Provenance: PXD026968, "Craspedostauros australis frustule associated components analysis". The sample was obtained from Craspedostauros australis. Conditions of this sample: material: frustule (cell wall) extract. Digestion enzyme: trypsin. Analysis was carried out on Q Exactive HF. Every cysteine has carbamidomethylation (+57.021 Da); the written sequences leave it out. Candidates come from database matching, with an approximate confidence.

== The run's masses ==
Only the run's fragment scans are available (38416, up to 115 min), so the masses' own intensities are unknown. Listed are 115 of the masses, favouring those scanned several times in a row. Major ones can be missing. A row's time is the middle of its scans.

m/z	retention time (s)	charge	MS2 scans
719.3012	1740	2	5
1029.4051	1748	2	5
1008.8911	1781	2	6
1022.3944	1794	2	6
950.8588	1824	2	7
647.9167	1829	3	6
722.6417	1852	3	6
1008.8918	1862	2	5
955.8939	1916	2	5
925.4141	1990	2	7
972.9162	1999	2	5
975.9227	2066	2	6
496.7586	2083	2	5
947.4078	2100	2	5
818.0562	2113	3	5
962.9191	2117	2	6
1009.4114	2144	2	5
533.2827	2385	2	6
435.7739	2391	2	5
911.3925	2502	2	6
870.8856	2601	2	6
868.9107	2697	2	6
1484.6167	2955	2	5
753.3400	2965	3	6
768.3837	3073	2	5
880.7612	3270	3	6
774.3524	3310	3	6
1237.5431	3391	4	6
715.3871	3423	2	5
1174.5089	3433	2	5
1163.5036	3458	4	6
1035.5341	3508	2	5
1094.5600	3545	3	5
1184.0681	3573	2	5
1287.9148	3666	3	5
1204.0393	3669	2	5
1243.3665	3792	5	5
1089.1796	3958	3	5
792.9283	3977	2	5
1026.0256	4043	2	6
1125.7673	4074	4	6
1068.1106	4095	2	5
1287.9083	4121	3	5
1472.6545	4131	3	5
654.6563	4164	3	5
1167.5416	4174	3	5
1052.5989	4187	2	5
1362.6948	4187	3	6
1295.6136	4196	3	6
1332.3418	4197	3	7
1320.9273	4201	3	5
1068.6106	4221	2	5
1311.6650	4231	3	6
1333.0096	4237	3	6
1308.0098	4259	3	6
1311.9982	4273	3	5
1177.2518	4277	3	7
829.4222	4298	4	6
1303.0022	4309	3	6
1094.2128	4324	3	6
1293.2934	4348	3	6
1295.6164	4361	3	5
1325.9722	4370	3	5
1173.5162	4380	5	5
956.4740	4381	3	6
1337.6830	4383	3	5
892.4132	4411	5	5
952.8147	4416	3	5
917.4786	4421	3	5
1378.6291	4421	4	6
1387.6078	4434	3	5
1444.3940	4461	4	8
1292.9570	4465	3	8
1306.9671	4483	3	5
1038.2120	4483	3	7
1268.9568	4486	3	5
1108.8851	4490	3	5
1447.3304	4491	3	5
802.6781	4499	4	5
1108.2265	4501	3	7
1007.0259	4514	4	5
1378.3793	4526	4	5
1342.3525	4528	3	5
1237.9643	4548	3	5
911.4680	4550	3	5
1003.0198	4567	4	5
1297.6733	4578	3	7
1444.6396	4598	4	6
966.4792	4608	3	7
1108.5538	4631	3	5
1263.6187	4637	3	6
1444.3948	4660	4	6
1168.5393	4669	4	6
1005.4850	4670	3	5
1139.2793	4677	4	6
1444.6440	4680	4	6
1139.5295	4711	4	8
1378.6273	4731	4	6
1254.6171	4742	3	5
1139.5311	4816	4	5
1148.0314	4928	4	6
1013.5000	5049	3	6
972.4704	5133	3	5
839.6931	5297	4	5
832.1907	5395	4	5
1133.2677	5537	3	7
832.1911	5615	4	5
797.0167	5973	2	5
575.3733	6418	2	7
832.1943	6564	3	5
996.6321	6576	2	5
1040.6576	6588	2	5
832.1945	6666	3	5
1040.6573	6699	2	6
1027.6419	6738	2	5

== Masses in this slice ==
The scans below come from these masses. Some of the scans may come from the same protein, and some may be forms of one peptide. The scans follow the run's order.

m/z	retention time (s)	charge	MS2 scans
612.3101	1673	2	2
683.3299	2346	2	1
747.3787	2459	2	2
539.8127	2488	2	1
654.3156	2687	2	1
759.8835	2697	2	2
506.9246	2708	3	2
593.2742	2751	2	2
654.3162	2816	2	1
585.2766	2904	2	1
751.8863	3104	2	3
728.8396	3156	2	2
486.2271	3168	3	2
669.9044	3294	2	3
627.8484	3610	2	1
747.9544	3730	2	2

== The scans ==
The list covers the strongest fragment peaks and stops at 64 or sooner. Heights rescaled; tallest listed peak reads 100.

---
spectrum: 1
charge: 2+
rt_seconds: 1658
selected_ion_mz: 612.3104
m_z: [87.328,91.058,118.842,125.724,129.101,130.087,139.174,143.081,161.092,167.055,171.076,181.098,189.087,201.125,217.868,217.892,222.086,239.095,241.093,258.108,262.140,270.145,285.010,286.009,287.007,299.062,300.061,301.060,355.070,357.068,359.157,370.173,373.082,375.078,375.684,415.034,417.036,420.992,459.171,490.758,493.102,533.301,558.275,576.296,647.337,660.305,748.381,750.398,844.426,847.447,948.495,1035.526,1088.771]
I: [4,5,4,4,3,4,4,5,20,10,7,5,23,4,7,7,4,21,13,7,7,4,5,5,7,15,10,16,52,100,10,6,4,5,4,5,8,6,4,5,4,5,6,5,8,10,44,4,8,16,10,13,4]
Fragment annotation:
262.140  y2+ +DK
576.296  y5+ +NTV
647.337  y6+ +A
748.381  y7+ +T
847.447  y8+ +V
948.495  y9+ +T
1035.526  y10+ +S
189.087  b2+ +TS
129.101  y1-H2O+
130.087  y1-NH3+
171.076  b2-H2O+
258.108  b3-H2O+
359.157  b4-H2O+
161.092  a2+
Sequence: TSSTVTANTVDK (99%)
Source protein: Uncharacterized protein (CAUS1442_LOCUS9136, A0A7R9WXC2)

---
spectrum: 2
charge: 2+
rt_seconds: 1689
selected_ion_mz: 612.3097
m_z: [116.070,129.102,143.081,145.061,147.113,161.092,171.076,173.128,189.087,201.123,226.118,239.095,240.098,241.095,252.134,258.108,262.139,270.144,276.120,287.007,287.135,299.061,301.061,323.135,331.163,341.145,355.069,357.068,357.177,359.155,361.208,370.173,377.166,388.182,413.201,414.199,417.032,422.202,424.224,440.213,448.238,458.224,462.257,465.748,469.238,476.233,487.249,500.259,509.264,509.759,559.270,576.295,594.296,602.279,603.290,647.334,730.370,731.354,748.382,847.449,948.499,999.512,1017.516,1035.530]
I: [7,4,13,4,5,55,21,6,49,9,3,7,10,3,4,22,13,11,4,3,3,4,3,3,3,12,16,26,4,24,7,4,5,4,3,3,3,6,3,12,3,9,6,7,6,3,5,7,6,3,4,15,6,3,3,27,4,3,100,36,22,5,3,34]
Same precursor as scan 1. Shared peaks include scan 1's b2+, y2+, y5+, y6+, y7+, y8+, y9+ and y10+.
Fragment annotation:
147.113  y1+ +K
262.139  y2+ +D
361.208  y3+ +V
462.257  y4+ +T
576.295  y5+ +N
647.334  y6+ +A
748.382  y7+ +T
847.449  y8+ +V
424.224  y8++
948.499  y9+ +T
1035.530  y10+ +S
189.087  b2+ +TS
276.120  b3+ +S
377.166  b4+ +T
476.233  b5+ +V
129.102  y1-H2O+
730.370  y7-H2O+
731.354  y7-NH3+
465.748  y9-H2O++
1017.516  y10-H2O+
509.264  y10-H2O++
509.759  y10-NH3++
171.076  b2-H2O+
258.108  b3-H2O+
359.155  b4-H2O+
458.224  b5-H2O+
559.270  b6-H2O+
161.092  a2+
448.238  a5+
173.128  internal-TV-CO
201.123  internal-TV
287.135  internal-TAN
388.182  internal-TANT
Sequence: TSSTVTANTVDK (99%)
Source protein: Uncharacterized protein (CAUS1442_LOCUS9136, A0A7R9WXC2)

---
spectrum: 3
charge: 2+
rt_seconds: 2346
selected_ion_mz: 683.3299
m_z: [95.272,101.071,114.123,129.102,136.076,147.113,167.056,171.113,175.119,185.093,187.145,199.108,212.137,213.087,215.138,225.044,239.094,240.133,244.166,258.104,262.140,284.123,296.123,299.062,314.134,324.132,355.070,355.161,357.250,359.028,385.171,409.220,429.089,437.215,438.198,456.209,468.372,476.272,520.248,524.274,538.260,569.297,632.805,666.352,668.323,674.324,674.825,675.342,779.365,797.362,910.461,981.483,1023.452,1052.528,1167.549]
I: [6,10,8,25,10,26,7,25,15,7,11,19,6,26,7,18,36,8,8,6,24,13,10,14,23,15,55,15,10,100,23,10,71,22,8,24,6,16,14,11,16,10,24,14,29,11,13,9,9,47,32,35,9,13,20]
Fragment annotation:
147.113  y1+ +K
262.140  y2+ +D
524.274  y4+ +YV
668.323  y6+ +GS
797.362  y7+ +E
910.461  y8+ +I
981.483  y9+ +A
1052.528  y10+ +A
1167.549  y11+ +D
632.805  y12++ +P
199.108  b2+ +TP
314.134  b3+ +D
385.171  b4+ +A
456.209  b5+ +A
569.297  b6+ +I
129.102  y1-H2O+
779.365  y7-H2O+
296.123  b3-H2O+
438.198  b5-H2O+
171.113  a2+
674.324  parent-H2O++
674.825  parent-NH3++
185.093  internal-PD-CO
213.087  internal-PD
284.123  internal-PDA
355.161  internal-PDAA
136.076  imm(Y)
Sequence: TPDAAIEGSYVDK (99%)
Source protein: Small ribosomal subunit protein uS17 N-terminal domain-containing protein (CAUS1442_LOCUS13904, A0A7R9ZRW7)

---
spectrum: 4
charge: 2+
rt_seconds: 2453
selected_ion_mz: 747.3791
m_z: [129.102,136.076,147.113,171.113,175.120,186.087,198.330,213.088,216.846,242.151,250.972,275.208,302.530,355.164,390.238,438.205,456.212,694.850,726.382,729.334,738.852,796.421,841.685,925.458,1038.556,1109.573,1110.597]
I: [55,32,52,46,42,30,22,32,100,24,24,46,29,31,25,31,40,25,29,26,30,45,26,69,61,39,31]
Relative to scan 3, this peptide measures about 128.10 Da heavier. The peaks in common include scan 3's b5+ and y1+. Moved by the same mass: scan 3's y2+ to 390.238 (y3+ here), y6+ to 796.421 (y7+ here), y7+ to 925.458 (y8+ here), y8+ to 1038.556 (y9+ here), y9+ to 1109.573 (y10+ here).
Fragment annotation:
147.113  y1+ +K
275.208  y2+ +K
390.238  y3+ +D
796.421  y7+
925.458  y8+ +E
1038.556  y9+ +I
1109.573  y10+ +A
456.212  b5+
129.102  y1-H2O+
438.205  b5-H2O+
171.113  a2+
738.852  parent-NH3++
213.088  internal-PD
355.164  internal-PDAA
136.076  imm(Y)
Sequence: TPDAAIEGSYVDKK (99%)
Source protein: Small ribosomal subunit protein uS17 N-terminal domain-containing protein (CAUS1442_LOCUS13904, A0A7R9ZRW7)

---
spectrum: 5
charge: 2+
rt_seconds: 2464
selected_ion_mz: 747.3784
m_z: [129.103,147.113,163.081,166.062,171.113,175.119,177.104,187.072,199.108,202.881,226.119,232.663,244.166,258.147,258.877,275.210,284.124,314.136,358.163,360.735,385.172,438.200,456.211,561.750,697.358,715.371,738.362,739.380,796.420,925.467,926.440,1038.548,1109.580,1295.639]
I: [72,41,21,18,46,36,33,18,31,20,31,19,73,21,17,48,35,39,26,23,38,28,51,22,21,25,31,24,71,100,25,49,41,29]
The same precursor as scan 4 and at about the same time. Shared peaks include that scan's b5+, y1+, y2+, y7+, y8+, y9+ and y10+.
Fragment annotation:
147.113  y1+ +K
275.210  y2+ +K
796.420  y7+
925.467  y8+ +E
1038.548  y9+ +I
1109.580  y10+ +A
1295.639  y12+ +DA
199.108  b2+ +TP
314.136  b3+ +D
385.172  b4+ +A
456.211  b5+ +A
129.103  y1-H2O+
438.200  b5-H2O+
171.113  a2+
738.362  parent-H2O++
187.072  internal-DA
284.124  internal-PDA
Sequence: TPDAAIEGSYVDKK (99%)
Source protein: Small ribosomal subunit protein uS17 N-terminal domain-containing protein (CAUS1442_LOCUS13904, A0A7R9ZRW7)

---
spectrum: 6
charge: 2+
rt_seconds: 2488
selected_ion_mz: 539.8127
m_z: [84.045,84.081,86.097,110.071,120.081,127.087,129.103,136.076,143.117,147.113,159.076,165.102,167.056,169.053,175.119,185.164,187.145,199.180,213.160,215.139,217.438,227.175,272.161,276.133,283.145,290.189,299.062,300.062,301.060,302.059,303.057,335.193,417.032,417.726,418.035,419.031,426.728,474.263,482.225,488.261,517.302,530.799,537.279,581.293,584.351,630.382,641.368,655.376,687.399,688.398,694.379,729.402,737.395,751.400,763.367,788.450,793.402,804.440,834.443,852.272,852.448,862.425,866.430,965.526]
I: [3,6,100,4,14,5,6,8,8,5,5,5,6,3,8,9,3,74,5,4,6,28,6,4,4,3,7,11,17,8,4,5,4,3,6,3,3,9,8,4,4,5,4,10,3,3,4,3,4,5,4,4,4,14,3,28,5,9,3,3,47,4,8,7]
Fragment annotation:
147.113  y1+ +K
335.193  y3+ +ST
482.225  y4+ +M(+15.99)
581.293  y5+ +V
694.379  y6+ +L
751.400  y7+ +G
852.448  y8+ +T
426.728  y8++
965.526  y9+ +L
227.175  b2+ +IL
129.103  y1-H2O+
630.382  y6-CH4SO+
687.399  y7-CH4SO+
788.450  y8-CH4SO+
834.443  y8-H2O+
417.726  y8-H2O++
474.263  y9-H2O++
199.180  a2+
530.799  parent-H2O++
159.076  internal-TG
185.164  internal-LV-CO
187.145  internal-LT-CO
213.160  internal-LV
215.139  internal-LT
272.161  internal-LTG
84.081  imm(K-NH3)
86.097  imm(L/I)
Sequence: ILTGLVM(+15.99)STK (99%)
Source protein: Small ribosomal subunit protein uS17 N-terminal domain-containing protein (CAUS1442_LOCUS13904, A0A7R9ZRW7)

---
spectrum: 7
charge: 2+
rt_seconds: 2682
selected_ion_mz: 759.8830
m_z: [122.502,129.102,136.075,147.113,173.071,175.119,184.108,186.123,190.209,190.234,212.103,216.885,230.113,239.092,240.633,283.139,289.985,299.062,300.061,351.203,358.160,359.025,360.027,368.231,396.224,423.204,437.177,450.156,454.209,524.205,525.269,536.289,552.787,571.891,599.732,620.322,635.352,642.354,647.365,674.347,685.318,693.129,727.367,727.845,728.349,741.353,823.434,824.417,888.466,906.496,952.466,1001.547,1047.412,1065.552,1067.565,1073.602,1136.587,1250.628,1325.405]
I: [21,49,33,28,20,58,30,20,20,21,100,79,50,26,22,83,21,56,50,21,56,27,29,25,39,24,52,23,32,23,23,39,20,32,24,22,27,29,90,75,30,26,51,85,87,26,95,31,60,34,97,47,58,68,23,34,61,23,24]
Fragment annotation:
175.119  y1+ +R
423.204  y3+ +TM(+15.99)
536.289  y4+ +L
635.352  y5+ +V
823.434  y7+ +ST
952.466  y8+ +E
1065.552  y9+ +L
1136.587  y10+ +A
1250.628  y11+ +N
674.347  y12++ +P
454.209  b5+
642.354  y12-CH4SO++
437.177  b5-NH3+
283.139  internal-PNA
396.224  internal-PNAL
Sequence: GNPNALESTVLTM(+15.99)R (99%)
Source protein: Uncharacterized protein (CAUS1442_LOCUS9136, A0A7R9WXC2)

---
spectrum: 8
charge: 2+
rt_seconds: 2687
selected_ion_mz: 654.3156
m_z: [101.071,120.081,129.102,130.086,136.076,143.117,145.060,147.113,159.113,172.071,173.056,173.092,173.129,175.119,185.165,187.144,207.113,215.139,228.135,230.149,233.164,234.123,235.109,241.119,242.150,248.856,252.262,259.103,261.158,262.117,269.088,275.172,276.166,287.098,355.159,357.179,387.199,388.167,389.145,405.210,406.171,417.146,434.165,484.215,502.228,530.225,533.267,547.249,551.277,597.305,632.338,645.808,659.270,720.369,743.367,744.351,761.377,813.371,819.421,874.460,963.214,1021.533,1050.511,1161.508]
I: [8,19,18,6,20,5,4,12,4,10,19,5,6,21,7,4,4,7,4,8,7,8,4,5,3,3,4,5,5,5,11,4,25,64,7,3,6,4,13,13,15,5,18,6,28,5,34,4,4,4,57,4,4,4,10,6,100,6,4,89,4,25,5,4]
Fragment annotation:
175.119  y1+ +R
276.166  y2+ +T
405.210  y3+ +E
533.267  y4+ +Q
632.338  y5+ +V
761.377  y6+ +E
874.460  y7+ +L
1021.533  y8+ +F
173.056  b2+ +DG
287.098  b3+ +N
434.165  b4+ +F
547.249  b5+ +L
387.199  y3-H2O+
743.367  y6-H2O+
744.351  y6-NH3+
269.088  b3-H2O+
530.225  b5-NH3+
659.270  b6-NH3+
145.060  a2+
259.103  a3+
406.171  a4+
172.071  internal-GN
228.135  internal-VQ
233.164  internal-FL-CO
234.123  internal-NF-CO
261.158  internal-FL
262.117  internal-NF
357.179  internal-EVQ
101.071  imm(Q)
120.081  imm(F)
Sequence: DGNFLEVQETR (99%)
Source protein: Bicarbonate transporter-like transmembrane domain-containing protein (CAUS1442_LOCUS11092, A0A7R9WYR0)

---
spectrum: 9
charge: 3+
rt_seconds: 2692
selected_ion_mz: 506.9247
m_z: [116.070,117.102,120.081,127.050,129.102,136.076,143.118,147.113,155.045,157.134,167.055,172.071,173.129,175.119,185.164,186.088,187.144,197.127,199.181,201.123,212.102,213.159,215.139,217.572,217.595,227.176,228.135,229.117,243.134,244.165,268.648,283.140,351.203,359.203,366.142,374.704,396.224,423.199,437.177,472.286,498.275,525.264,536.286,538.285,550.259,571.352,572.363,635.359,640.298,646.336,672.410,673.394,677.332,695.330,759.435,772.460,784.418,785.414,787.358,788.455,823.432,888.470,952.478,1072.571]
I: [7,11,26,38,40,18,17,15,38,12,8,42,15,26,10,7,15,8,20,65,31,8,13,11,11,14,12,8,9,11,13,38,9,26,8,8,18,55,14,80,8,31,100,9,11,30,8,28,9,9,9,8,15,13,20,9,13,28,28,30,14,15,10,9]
Same neutral mass as scan 7, in a different charge state and at about the same time. Shared peaks include scan 7's y1+, y3+, y4+, y5+, y7+ and y8+.
Fragment annotation:
175.119  y1+ +R
423.199  y3+ +TM(+15.99)
212.102  y3++
536.286  y4+ +L
268.648  y4++
635.359  y5+ +V
823.432  y7+ +ST
952.478  y8+ +E
172.071  b2+ +GN
359.203  y3-CH4SO+
472.286  y4-CH4SO+
571.352  y5-CH4SO+
759.435  y7-CH4SO+
155.045  b2-NH3+
366.142  b4-NH3+
437.177  b5-NH3+
550.259  b6-NH3+
283.140  internal-PNA
396.224  internal-PNAL
525.264  internal-PNALE
Sequence: GNPNALESTVLTM(+15.99)R (99%)
Source protein: Uncharacterized protein (CAUS1442_LOCUS9136, A0A7R9WXC2)

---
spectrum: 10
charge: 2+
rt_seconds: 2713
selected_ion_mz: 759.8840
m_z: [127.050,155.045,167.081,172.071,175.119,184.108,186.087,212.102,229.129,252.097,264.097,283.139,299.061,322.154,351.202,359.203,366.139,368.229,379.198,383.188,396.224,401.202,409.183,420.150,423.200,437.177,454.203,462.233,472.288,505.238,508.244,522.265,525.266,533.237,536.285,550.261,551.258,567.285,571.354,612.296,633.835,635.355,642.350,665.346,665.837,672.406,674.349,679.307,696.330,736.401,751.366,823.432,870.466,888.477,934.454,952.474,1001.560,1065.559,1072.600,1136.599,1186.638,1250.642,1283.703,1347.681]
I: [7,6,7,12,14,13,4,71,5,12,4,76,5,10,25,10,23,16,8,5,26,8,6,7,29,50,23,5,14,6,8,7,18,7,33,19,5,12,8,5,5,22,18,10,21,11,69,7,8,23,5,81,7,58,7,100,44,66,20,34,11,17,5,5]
The same neutral mass as scan 9, at another charge and at about the same time. Shared peaks include that scan's b2+, y1+, y3+, y4+, y5+, y7+ and y8+.
Fragment annotation:
175.119  y1+ +R
322.154  y2+ +M(+15.99)
423.200  y3+ +T
536.285  y4+ +L
635.355  y5+ +V
736.401  y6+ +T
823.432  y7+ +S
952.474  y8+ +E
1065.559  y9+ +L
1136.599  y10+ +A
1250.642  y11+ +N
1347.681  y12+ +P
674.349  y12++
172.071  b2+ +GN
454.203  b5+ +PNA
567.285  b6+ +L
696.330  b7+ +E
359.203  y3-CH4SO+
472.288  y4-CH4SO+
571.354  y5-CH4SO+
672.406  y6-CH4SO+
888.477  y8-CH4SO+
1001.560  y9-CH4SO+
1072.600  y10-CH4SO+
1186.638  y11-CH4SO+
642.350  y12-CH4SO++
665.346  y12-H2O++
665.837  y12-NH3++
155.045  b2-NH3+
252.097  b3-NH3+
366.139  b4-NH3+
437.177  b5-NH3+
550.261  b6-NH3+
679.307  b7-NH3+
751.366  parent-NH3++
184.108  internal-NP-CO
186.087  internal-NA
212.102  internal-NP
283.139  internal-PNA
396.224  internal-PNAL
401.202  internal-ALES
525.266  internal-PNALE
612.296  internal-PNALES
Sequence: GNPNALESTVLTM(+15.99)R (99%)
Source protein: Uncharacterized protein (CAUS1442_LOCUS9136, A0A7R9WXC2)

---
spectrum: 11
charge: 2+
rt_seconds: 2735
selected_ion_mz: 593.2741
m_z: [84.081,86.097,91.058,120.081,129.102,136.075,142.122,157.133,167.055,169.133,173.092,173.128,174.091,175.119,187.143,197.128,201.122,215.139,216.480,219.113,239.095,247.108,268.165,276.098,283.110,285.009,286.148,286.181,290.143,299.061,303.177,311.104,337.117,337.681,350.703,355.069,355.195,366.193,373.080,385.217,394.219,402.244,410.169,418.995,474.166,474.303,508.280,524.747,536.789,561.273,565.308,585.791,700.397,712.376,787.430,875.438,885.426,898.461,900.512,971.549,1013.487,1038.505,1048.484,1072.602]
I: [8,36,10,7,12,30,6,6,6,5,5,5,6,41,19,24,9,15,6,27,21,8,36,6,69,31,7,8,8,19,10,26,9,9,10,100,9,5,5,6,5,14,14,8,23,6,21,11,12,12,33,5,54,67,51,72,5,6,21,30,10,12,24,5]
Fragment annotation:
175.119  y1+ +R
303.177  y2+ +Q
402.244  y3+ +V
565.308  y4+ +Y
712.376  y5+ +F
875.438  y6+ +Y
1038.505  y7+ +Y
311.104  b2+ +M(+15.99)Y
474.166  b3+ +Y
286.148  y2-NH3+
385.217  y3-NH3+
247.108  b2-CH4SO+
410.169  b3-CH4SO+
283.110  a2+
561.273  parent-CH4SO++
120.081  imm(F)
136.075  imm(Y)
Sequence: M(+15.99)YYFYVQR (99%)
Source protein: Uncharacterized protein (CAUS1442_LOCUS9136, A0A7R9WXC2)

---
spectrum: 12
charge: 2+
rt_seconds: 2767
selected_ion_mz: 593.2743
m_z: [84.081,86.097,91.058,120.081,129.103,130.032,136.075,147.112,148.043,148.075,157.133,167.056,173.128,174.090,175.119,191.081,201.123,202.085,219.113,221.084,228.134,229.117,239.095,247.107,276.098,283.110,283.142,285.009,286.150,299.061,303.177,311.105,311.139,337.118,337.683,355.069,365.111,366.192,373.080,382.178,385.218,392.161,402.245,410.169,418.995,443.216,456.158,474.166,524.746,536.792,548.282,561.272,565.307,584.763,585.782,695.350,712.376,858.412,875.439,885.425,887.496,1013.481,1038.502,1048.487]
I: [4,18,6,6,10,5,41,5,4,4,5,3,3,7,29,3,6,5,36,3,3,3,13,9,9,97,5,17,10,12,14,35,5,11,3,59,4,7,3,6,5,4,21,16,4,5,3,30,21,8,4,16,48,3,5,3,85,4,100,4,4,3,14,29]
The same precursor as scan 11. Shared peaks include scan 11's b3+, y1+, y2+, y3+, y4+, y5+, y6+ and y7+.
Fragment annotation:
175.119  y1+ +R
303.177  y2+ +Q
402.245  y3+ +V
565.307  y4+ +Y
712.376  y5+ +F
875.439  y6+ +Y
1038.502  y7+ +Y
311.105  b2+ +M(+15.99)Y
474.166  b3+ +Y
286.150  y2-NH3+
385.218  y3-NH3+
548.282  y4-NH3+
695.350  y5-NH3+
858.412  y6-NH3+
247.107  b2-CH4SO+
410.169  b3-CH4SO+
456.158  b3-H2O+
283.110  a2+
561.272  parent-CH4SO++
584.763  parent-NH3++
228.134  internal-VQ
283.142  internal-YF-CO
311.139  internal-YF
120.081  imm(F)
136.075  imm(Y)
Sequence: M(+15.99)YYFYVQR (99%)
Source protein: Uncharacterized protein (CAUS1442_LOCUS9136, A0A7R9WXC2)

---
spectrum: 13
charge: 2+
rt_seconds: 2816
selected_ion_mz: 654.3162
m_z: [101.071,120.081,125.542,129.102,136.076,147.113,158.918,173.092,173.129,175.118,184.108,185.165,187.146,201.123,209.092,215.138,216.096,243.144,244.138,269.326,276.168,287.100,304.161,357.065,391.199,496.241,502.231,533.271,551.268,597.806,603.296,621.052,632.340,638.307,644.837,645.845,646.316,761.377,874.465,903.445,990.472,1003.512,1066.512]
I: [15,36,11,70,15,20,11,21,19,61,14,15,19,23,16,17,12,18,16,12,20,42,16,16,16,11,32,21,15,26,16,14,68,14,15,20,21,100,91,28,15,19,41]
Same precursor as scan 8, but 2 min later. The peaks in common include scan 8's b3+, y1+, y2+, y4+, y5+, y6+ and y7+.
Fragment annotation:
175.118  y1+ +R
276.168  y2+ +T
533.271  y4+ +QE
632.340  y5+ +V
761.377  y6+ +E
874.465  y7+ +L
287.100  b3+ +DGN
1003.512  y8-H2O+
101.071  imm(Q)
120.081  imm(F)
Sequence: DGNFLEVQETR (99%)
Source protein: Bicarbonate transporter-like transmembrane domain-containing protein (CAUS1442_LOCUS11092, A0A7R9WYR0)

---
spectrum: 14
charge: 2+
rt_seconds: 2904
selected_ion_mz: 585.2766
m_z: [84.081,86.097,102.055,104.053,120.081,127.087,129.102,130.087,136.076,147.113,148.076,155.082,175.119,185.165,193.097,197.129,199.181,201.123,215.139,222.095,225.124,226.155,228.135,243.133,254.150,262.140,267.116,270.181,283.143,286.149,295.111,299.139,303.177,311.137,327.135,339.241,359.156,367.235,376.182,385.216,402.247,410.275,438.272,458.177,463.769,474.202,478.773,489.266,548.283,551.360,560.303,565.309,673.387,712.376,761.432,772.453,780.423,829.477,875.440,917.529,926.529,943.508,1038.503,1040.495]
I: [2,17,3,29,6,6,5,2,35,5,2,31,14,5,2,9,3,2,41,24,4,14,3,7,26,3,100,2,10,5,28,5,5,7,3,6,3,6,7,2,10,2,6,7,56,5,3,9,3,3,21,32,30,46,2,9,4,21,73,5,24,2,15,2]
Against scan 11, the neutral mass is about 15.99 Da lighter. Recurring here: that scan's y1+, y2+, y3+, y4+, y5+, y6+ and y7+. Moved by the same mass: scan 11's b2+ to 295.111, b3+ to 458.177.
Fragment annotation:
175.119  y1+ +R
303.177  y2+ +Q
402.247  y3+ +V
565.309  y4+ +Y
712.376  y5+ +F
875.440  y6+ +Y
1038.503  y7+ +Y
295.111  b2+ +MY
458.177  b3+ +Y
286.149  y2-NH3+
385.216  y3-NH3+
548.283  y4-NH3+
267.116  a2+
228.135  internal-VQ
283.143  internal-YF-CO
299.139  internal-YY-CO
311.137  internal-YF
327.135  internal-YY
474.202  internal-YYF
104.053  imm(M)
120.081  imm(F)
136.076  imm(Y)
Sequence: MYYFYVQR (99%)
Source protein: Uncharacterized protein (CAUS1442_LOCUS9136, A0A7R9WXC2)

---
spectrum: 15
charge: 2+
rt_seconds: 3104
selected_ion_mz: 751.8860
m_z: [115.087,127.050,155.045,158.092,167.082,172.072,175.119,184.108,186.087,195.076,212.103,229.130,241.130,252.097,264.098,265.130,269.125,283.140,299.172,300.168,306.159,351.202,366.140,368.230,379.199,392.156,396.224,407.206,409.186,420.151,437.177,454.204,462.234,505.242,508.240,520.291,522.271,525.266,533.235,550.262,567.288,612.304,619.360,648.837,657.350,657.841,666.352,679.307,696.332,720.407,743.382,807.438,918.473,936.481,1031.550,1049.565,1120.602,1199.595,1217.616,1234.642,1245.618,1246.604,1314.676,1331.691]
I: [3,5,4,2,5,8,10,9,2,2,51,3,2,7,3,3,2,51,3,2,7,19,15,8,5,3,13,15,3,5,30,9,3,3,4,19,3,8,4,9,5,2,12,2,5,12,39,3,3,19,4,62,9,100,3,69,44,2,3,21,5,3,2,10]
Compared with scan 7, the neutral mass is about 15.99 Da lighter. The peaks in common include that scan's b5+ and y1+. Moved by the same mass: that scan's y3+ to 407.206, y4+ to 520.291, y5+ to 619.360, y7+ to 807.438, y8+ to 936.481.
Fragment annotation:
175.119  y1+ +R
306.159  y2+ +M
407.206  y3+ +T
520.291  y4+ +L
619.360  y5+ +V
720.407  y6+ +T
807.438  y7+ +S
936.481  y8+ +E
1049.565  y9+ +L
1120.602  y10+ +A
1234.642  y11+ +N
1331.691  y12+ +P
666.352  y12++
172.072  b2+ +GN
269.125  b3+ +P
454.204  b5+ +NA
567.288  b6+ +L
696.332  b7+ +E
158.092  y1-NH3+
918.473  y8-H2O+
1031.550  y9-H2O+
1217.616  y11-NH3+
1314.676  y12-NH3+
657.350  y12-H2O++
657.841  y12-NH3++
155.045  b2-NH3+
252.097  b3-NH3+
366.140  b4-NH3+
437.177  b5-NH3+
550.262  b6-NH3+
679.307  b7-NH3+
241.130  a3+
184.108  internal-NP-CO
186.087  internal-NA
212.103  internal-NP
283.140  internal-PNA
299.172  internal-NAL
396.224  internal-PNAL
525.266  internal-PNALE
Sequence: GNPNALESTVLTMR (99%)
Source protein: Uncharacterized protein (CAUS1442_LOCUS9136, A0A7R9WXC2)

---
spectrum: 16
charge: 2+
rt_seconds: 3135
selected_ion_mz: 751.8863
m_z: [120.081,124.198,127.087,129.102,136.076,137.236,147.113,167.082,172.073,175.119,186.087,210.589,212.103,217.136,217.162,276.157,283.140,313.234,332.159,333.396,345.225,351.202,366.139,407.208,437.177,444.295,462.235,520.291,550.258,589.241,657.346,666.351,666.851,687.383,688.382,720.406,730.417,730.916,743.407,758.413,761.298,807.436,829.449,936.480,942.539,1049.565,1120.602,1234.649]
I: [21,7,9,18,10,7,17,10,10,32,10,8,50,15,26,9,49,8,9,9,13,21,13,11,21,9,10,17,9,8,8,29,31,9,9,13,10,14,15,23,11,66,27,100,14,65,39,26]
The same precursor as scan 15. Shared peaks include scan 15's y4+, y6+, y7+, y8+, y9+, y10+, y11+ and y12++.
Fragment annotation:
175.119  y1+ +R
407.208  y3+ +TM
520.291  y4+ +L
720.406  y6+ +TV
807.436  y7+ +S
936.480  y8+ +E
1049.565  y9+ +L
1120.602  y10+ +A
1234.649  y11+ +N
666.351  y12++ +P
172.073  b2+ +GN
657.346  y12-H2O++
366.139  b4-NH3+
437.177  b5-NH3+
550.258  b6-NH3+
186.087  internal-NA
212.103  internal-NP
283.140  internal-PNA
666.851  y12++ isotope
Sequence: GNPNALESTVLTMR (99%)
Source protein: Uncharacterized protein (CAUS1442_LOCUS9136, A0A7R9WXC2)

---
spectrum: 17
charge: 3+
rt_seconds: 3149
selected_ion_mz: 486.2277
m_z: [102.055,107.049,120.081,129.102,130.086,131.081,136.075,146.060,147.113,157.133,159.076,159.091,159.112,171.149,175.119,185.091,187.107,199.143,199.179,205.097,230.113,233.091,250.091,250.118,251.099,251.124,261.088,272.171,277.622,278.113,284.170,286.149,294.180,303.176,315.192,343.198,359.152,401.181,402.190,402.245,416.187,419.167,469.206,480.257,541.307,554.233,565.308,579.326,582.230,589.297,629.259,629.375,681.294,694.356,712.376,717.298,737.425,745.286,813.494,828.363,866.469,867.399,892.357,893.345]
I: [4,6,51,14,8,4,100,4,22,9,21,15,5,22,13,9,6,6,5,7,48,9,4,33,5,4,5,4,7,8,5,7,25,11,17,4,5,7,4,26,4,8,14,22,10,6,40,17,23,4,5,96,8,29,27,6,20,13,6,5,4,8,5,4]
Against scan 12, this peptide measures about 271.13 Da heavier. Recurring here: that scan's y1+, y2+, y3+, y4+ and y5+. Shifted by that mass: scan 12's b2+ to 582.230 (b4+ here), b3+ to 745.286 (b5+ here).
Fragment annotation:
175.119  y1+ +R
303.176  y2+ +Q
402.245  y3+ +V
565.308  y4+ +Y
712.376  y5+ +F
419.167  b3+ +DRM(+15.99)
582.230  b4+ +Y
745.286  b5+ +Y
892.357  b6+ +F
286.149  y2-NH3+
681.294  b5-CH4SO+
828.363  b6-CH4SO+
554.233  a4+
717.298  a5+
120.081  imm(F)
136.075  imm(Y)
Sequence: DRM(+15.99)YYFYVQR (99%)
Source protein: Uncharacterized protein (CAUS1442_LOCUS9136, A0A7R9WXC2)

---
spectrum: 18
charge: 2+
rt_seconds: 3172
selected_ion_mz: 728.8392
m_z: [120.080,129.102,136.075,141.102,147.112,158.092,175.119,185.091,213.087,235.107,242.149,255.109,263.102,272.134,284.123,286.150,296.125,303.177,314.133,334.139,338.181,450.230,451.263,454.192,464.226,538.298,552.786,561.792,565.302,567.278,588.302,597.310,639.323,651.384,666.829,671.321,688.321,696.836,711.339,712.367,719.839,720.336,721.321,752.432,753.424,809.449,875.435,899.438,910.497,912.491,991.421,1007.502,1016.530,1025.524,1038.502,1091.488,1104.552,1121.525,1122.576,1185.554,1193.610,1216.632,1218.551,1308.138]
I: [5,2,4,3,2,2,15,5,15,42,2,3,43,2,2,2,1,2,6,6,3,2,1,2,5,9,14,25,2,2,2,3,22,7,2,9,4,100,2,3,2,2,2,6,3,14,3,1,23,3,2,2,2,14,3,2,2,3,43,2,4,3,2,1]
Same neutral mass as scan 17, at another charge and at about the same time. Recurring here: that scan's y1+, y2+, y4+ and y5+.
Fragment annotation:
175.119  y1+ +R
303.177  y2+ +Q
565.302  y4+ +YV
712.367  y5+ +F
875.435  y6+ +Y
1038.502  y7+ +Y
671.321  y9++ +RM(+15.99)
272.134  b2+ +DR
158.092  y1-NH3+
286.150  y2-NH3+
639.323  y9-CH4SO++
255.109  b2-NH3+
991.421  b7-CH4SO+
1218.551  b9-CH4SO+
696.836  parent-CH4SO++
719.839  parent-H2O++
120.080  imm(F)
136.075  imm(Y)
720.336  parent-H2O++ isotope
Sequence: DRM(+15.99)YYFYVQR (90%)
Source protein: Uncharacterized protein (CAUS1442_LOCUS9136, A0A7R9WXC2)

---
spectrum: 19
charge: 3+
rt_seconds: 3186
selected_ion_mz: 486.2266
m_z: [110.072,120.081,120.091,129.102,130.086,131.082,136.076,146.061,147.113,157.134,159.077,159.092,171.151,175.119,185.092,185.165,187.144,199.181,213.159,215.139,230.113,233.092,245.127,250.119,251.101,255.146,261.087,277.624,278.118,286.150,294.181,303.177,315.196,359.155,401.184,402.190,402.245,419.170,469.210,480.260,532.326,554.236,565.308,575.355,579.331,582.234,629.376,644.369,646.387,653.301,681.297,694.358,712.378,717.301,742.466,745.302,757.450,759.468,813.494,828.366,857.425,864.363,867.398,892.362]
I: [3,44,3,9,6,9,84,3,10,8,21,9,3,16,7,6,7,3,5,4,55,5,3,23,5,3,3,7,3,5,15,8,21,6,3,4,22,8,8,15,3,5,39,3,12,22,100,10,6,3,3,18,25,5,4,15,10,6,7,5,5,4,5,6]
Same precursor as scan 17. The peaks in common include that scan's b4+, b5+, b6+, y1+, y2+, y3+, y4+ and y5+.
Fragment annotation:
175.119  y1+ +R
303.177  y2+ +Q
402.245  y3+ +V
565.308  y4+ +Y
712.378  y5+ +F
419.170  b3+ +DRM(+15.99)
582.234  b4+ +Y
745.302  b5+ +Y
892.362  b6+ +F
286.150  y2-NH3+
681.297  b5-CH4SO+
828.366  b6-CH4SO+
554.236  a4+
717.301  a5+
120.081  imm(F)
136.076  imm(Y)
Sequence: DRM(+15.99)YYFYVQR (99%)
Source protein: Uncharacterized protein (CAUS1442_LOCUS9136, A0A7R9WXC2)

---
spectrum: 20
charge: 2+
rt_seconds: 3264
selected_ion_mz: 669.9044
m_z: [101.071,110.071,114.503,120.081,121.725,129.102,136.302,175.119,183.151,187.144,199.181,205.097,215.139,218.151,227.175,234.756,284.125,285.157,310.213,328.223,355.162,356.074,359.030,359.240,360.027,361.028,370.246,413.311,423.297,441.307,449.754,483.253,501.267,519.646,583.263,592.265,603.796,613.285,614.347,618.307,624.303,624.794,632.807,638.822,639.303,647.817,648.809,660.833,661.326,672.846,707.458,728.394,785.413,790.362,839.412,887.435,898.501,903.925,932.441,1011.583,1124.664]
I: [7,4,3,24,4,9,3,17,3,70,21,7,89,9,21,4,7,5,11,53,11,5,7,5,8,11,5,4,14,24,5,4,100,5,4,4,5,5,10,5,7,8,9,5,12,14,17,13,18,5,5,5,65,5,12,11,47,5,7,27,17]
Fragment annotation:
218.151  y2+ +AK
501.267  y5+ +PGE
614.347  y6+ +I
728.394  y7+ +N
785.413  y8+ +G
898.501  y9+ +L
449.754  y9++
1011.583  y10+ +L
1124.664  y11+ +I
215.139  b2+ +TI
328.223  b3+ +I
441.307  b4+ +L
129.102  y1-H2O+
483.253  y5-H2O+
310.213  b3-H2O+
423.297  b4-H2O+
187.144  a2+
413.311  a4+
199.181  internal-II-CO
227.175  internal-II
284.125  internal-PGE
285.157  internal-LGN
355.162  internal-PGEA
Sequence: TIILLGNIPGEAK (99%)
Source protein: Uncharacterized protein (CAUS1442_LOCUS9136, A0A7R9WXC2)

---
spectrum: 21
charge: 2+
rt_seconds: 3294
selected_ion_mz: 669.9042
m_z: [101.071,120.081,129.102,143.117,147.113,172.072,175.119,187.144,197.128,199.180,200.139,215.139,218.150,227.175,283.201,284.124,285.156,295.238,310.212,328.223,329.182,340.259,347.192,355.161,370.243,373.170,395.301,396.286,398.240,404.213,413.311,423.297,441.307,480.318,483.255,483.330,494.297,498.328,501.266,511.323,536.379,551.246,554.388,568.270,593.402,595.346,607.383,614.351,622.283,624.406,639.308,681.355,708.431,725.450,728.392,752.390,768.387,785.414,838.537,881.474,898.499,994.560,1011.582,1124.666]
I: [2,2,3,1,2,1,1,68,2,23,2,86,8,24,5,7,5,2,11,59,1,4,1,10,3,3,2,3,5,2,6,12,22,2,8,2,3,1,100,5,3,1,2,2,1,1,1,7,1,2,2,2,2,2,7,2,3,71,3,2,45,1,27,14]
The same precursor as scan 20. Recurring here: that scan's y2+, y5+, y6+, y7+, y8+, y9+, y10+ and y11+.
Fragment annotation:
147.113  y1+ +K
218.150  y2+ +A
347.192  y3+ +E
404.213  y4+ +G
501.266  y5+ +P
614.351  y6+ +I
728.392  y7+ +N
785.414  y8+ +G
898.499  y9+ +L
1011.582  y10+ +L
1124.666  y11+ +I
215.139  b2+ +TI
328.223  b3+ +I
441.307  b4+ +L
554.388  b5+ +L
725.450  b7+ +GN
838.537  b8+ +I
129.102  y1-H2O+
200.139  y2-H2O+
329.182  y3-H2O+
483.255  y5-H2O+
768.387  y8-NH3+
881.474  y9-NH3+
994.560  y10-NH3+
197.128  b2-H2O+
310.212  b3-H2O+
423.297  b4-H2O+
536.379  b5-H2O+
593.402  b6-H2O+
708.431  b7-NH3+
187.144  a2+
413.311  a4+
172.072  internal-GN
199.180  internal-II-CO
227.175  internal-II
284.124  internal-PGE
285.156  internal-LGN
340.259  internal-IIL
355.161  internal-PGEA
398.240  internal-LLGN
Sequence: TIILLGNIPGEAK (99%)
Source protein: Uncharacterized protein (CAUS1442_LOCUS9136, A0A7R9WXC2)

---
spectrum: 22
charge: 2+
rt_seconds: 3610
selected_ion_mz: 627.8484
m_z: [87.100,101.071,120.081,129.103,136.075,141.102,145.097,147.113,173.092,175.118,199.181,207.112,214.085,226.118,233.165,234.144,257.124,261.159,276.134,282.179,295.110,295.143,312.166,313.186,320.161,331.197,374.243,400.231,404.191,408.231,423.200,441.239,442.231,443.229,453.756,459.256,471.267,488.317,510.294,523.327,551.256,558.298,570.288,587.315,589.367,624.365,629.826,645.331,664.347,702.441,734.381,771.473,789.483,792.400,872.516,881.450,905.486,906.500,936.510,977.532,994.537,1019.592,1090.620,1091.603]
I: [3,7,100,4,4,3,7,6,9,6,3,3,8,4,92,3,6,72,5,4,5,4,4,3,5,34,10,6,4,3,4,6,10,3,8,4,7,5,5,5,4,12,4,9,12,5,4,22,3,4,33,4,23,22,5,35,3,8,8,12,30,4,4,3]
Fragment annotation:
147.113  y1+ +K
234.144  y2+ +S
331.197  y3+ +P
459.256  y4+ +Q
587.315  y5+ +Q
734.381  y6+ +F
881.450  y7+ +F
994.537  y8+ +L
261.159  b2+ +FL
374.243  b3+ +L
129.103  y1-H2O+
313.186  y3-H2O+
442.231  y4-NH3+
570.288  y5-NH3+
233.165  a2+
226.118  internal-QP
257.124  internal-QQ
276.134  internal-FQ
295.143  internal-FF
404.191  internal-FQQ
408.231  internal-LFF
423.200  internal-FFQ
551.256  internal-FFQQ
101.071  imm(Q)
120.081  imm(F)
Sequence: FLLFFQQPSK (99%)
Source protein: Bicarbonate transporter-like transmembrane domain-containing protein (CAUS1442_LOCUS11092, A0A7R9WYR0)

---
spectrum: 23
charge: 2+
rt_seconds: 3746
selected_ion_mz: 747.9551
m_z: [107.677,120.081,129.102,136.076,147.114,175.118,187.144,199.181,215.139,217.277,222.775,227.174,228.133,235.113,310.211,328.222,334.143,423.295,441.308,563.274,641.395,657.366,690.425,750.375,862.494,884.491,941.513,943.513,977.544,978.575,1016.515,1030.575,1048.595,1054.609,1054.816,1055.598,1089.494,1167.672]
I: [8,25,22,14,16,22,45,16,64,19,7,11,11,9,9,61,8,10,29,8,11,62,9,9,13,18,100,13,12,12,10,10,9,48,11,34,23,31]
Against scan 20, the neutral mass is about 156.10 Da heavier. The peaks in common include scan 20's b2+, b3+ and b4+. Shifted by that mass: that scan's y5+ to 657.366 (y6+ here), y7+ to 884.491 (y8+ here), y8+ to 941.513 (y9+ here), y10+ to 1167.672 (y11+ here).
Fragment annotation:
175.118  y1+ +R
657.366  y6+
884.491  y8+ +NI
941.513  y9+ +G
1167.672  y11+ +LL
215.139  b2+ +TI
328.222  b3+ +I
441.308  b4+ +L
310.211  b3-H2O+
423.295  b4-H2O+
187.144  a2+
199.181  internal-II-CO
227.174  internal-II
228.133  internal-NI
Sequence: TIILLGNIPGEAKR (99%)
Source protein: Uncharacterized protein (CAUS1442_LOCUS9136, A0A7R9WXC2)

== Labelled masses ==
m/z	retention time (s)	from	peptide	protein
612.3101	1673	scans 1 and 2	TSSTVTANTVDK	Uncharacterized protein (A0A7R9WXC2)
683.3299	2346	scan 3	TPDAAIEGSYVDK	Small ribosomal subunit protein uS17 N-terminal domain-containing protein (A0A7R9ZRW7)
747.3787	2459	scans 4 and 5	TPDAAIEGSYVDKK	Small ribosomal subunit protein uS17 N-terminal domain-containing protein (A0A7R9ZRW7)
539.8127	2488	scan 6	ILTGLVM(+15.99)STK	Small ribosomal subunit protein uS17 N-terminal domain-containing protein (A0A7R9ZRW7)
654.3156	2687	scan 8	DGNFLEVQETR	Bicarbonate transporter-like transmembrane domain-containing protein (A0A7R9WYR0)
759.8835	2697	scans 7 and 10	GNPNALESTVLTM(+15.99)R	Uncharacterized protein (A0A7R9WXC2)
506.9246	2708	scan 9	GNPNALESTVLTM(+15.99)R	Uncharacterized protein (A0A7R9WXC2)
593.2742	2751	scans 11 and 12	M(+15.99)YYFYVQR	Uncharacterized protein (A0A7R9WXC2)
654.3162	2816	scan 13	DGNFLEVQETR	Bicarbonate transporter-like transmembrane domain-containing protein (A0A7R9WYR0)
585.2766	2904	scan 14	MYYFYVQR	Uncharacterized protein (A0A7R9WXC2)
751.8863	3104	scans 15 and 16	GNPNALESTVLTMR	Uncharacterized protein (A0A7R9WXC2)
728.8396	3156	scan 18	DRM(+15.99)YYFYVQR	Uncharacterized protein (A0A7R9WXC2)
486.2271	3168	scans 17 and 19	DRM(+15.99)YYFYVQR	Uncharacterized protein (A0A7R9WXC2)
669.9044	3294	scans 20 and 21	TIILLGNIPGEAK	Uncharacterized protein (A0A7R9WXC2)
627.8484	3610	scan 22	FLLFFQQPSK	Bicarbonate transporter-like transmembrane domain-containing protein (A0A7R9WYR0)
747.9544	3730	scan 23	TIILLGNIPGEAKR	Uncharacterized protein (A0A7R9WXC2)

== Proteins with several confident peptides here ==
- Scans 1, 2, 7, 9, 10, 11, 12, 14, 15, 16, 17, 18, 19, 20, 21 and 23: 6 peptides of Uncharacterized protein (CAUS1442_LOCUS9136, A0A7R9WXC2). These scans cover residues 12-23, 200-223 and 325-338 of its 506 residues.
- Scans 3, 4, 5 and 6: 3 peptides of Small ribosomal subunit protein uS17 N-terminal domain-containing protein (CAUS1442_LOCUS13904, A0A7R9ZRW7). These scans cover residues 52-65 and 78-87 of its 165 residues.
- Scans 8, 13 and 22: 2 peptides of Bicarbonate transporter-like transmembrane domain-containing protein (CAUS1442_LOCUS11092, A0A7R9WYR0). These scans cover residues 435-445 and 494-503 of its 623 residues.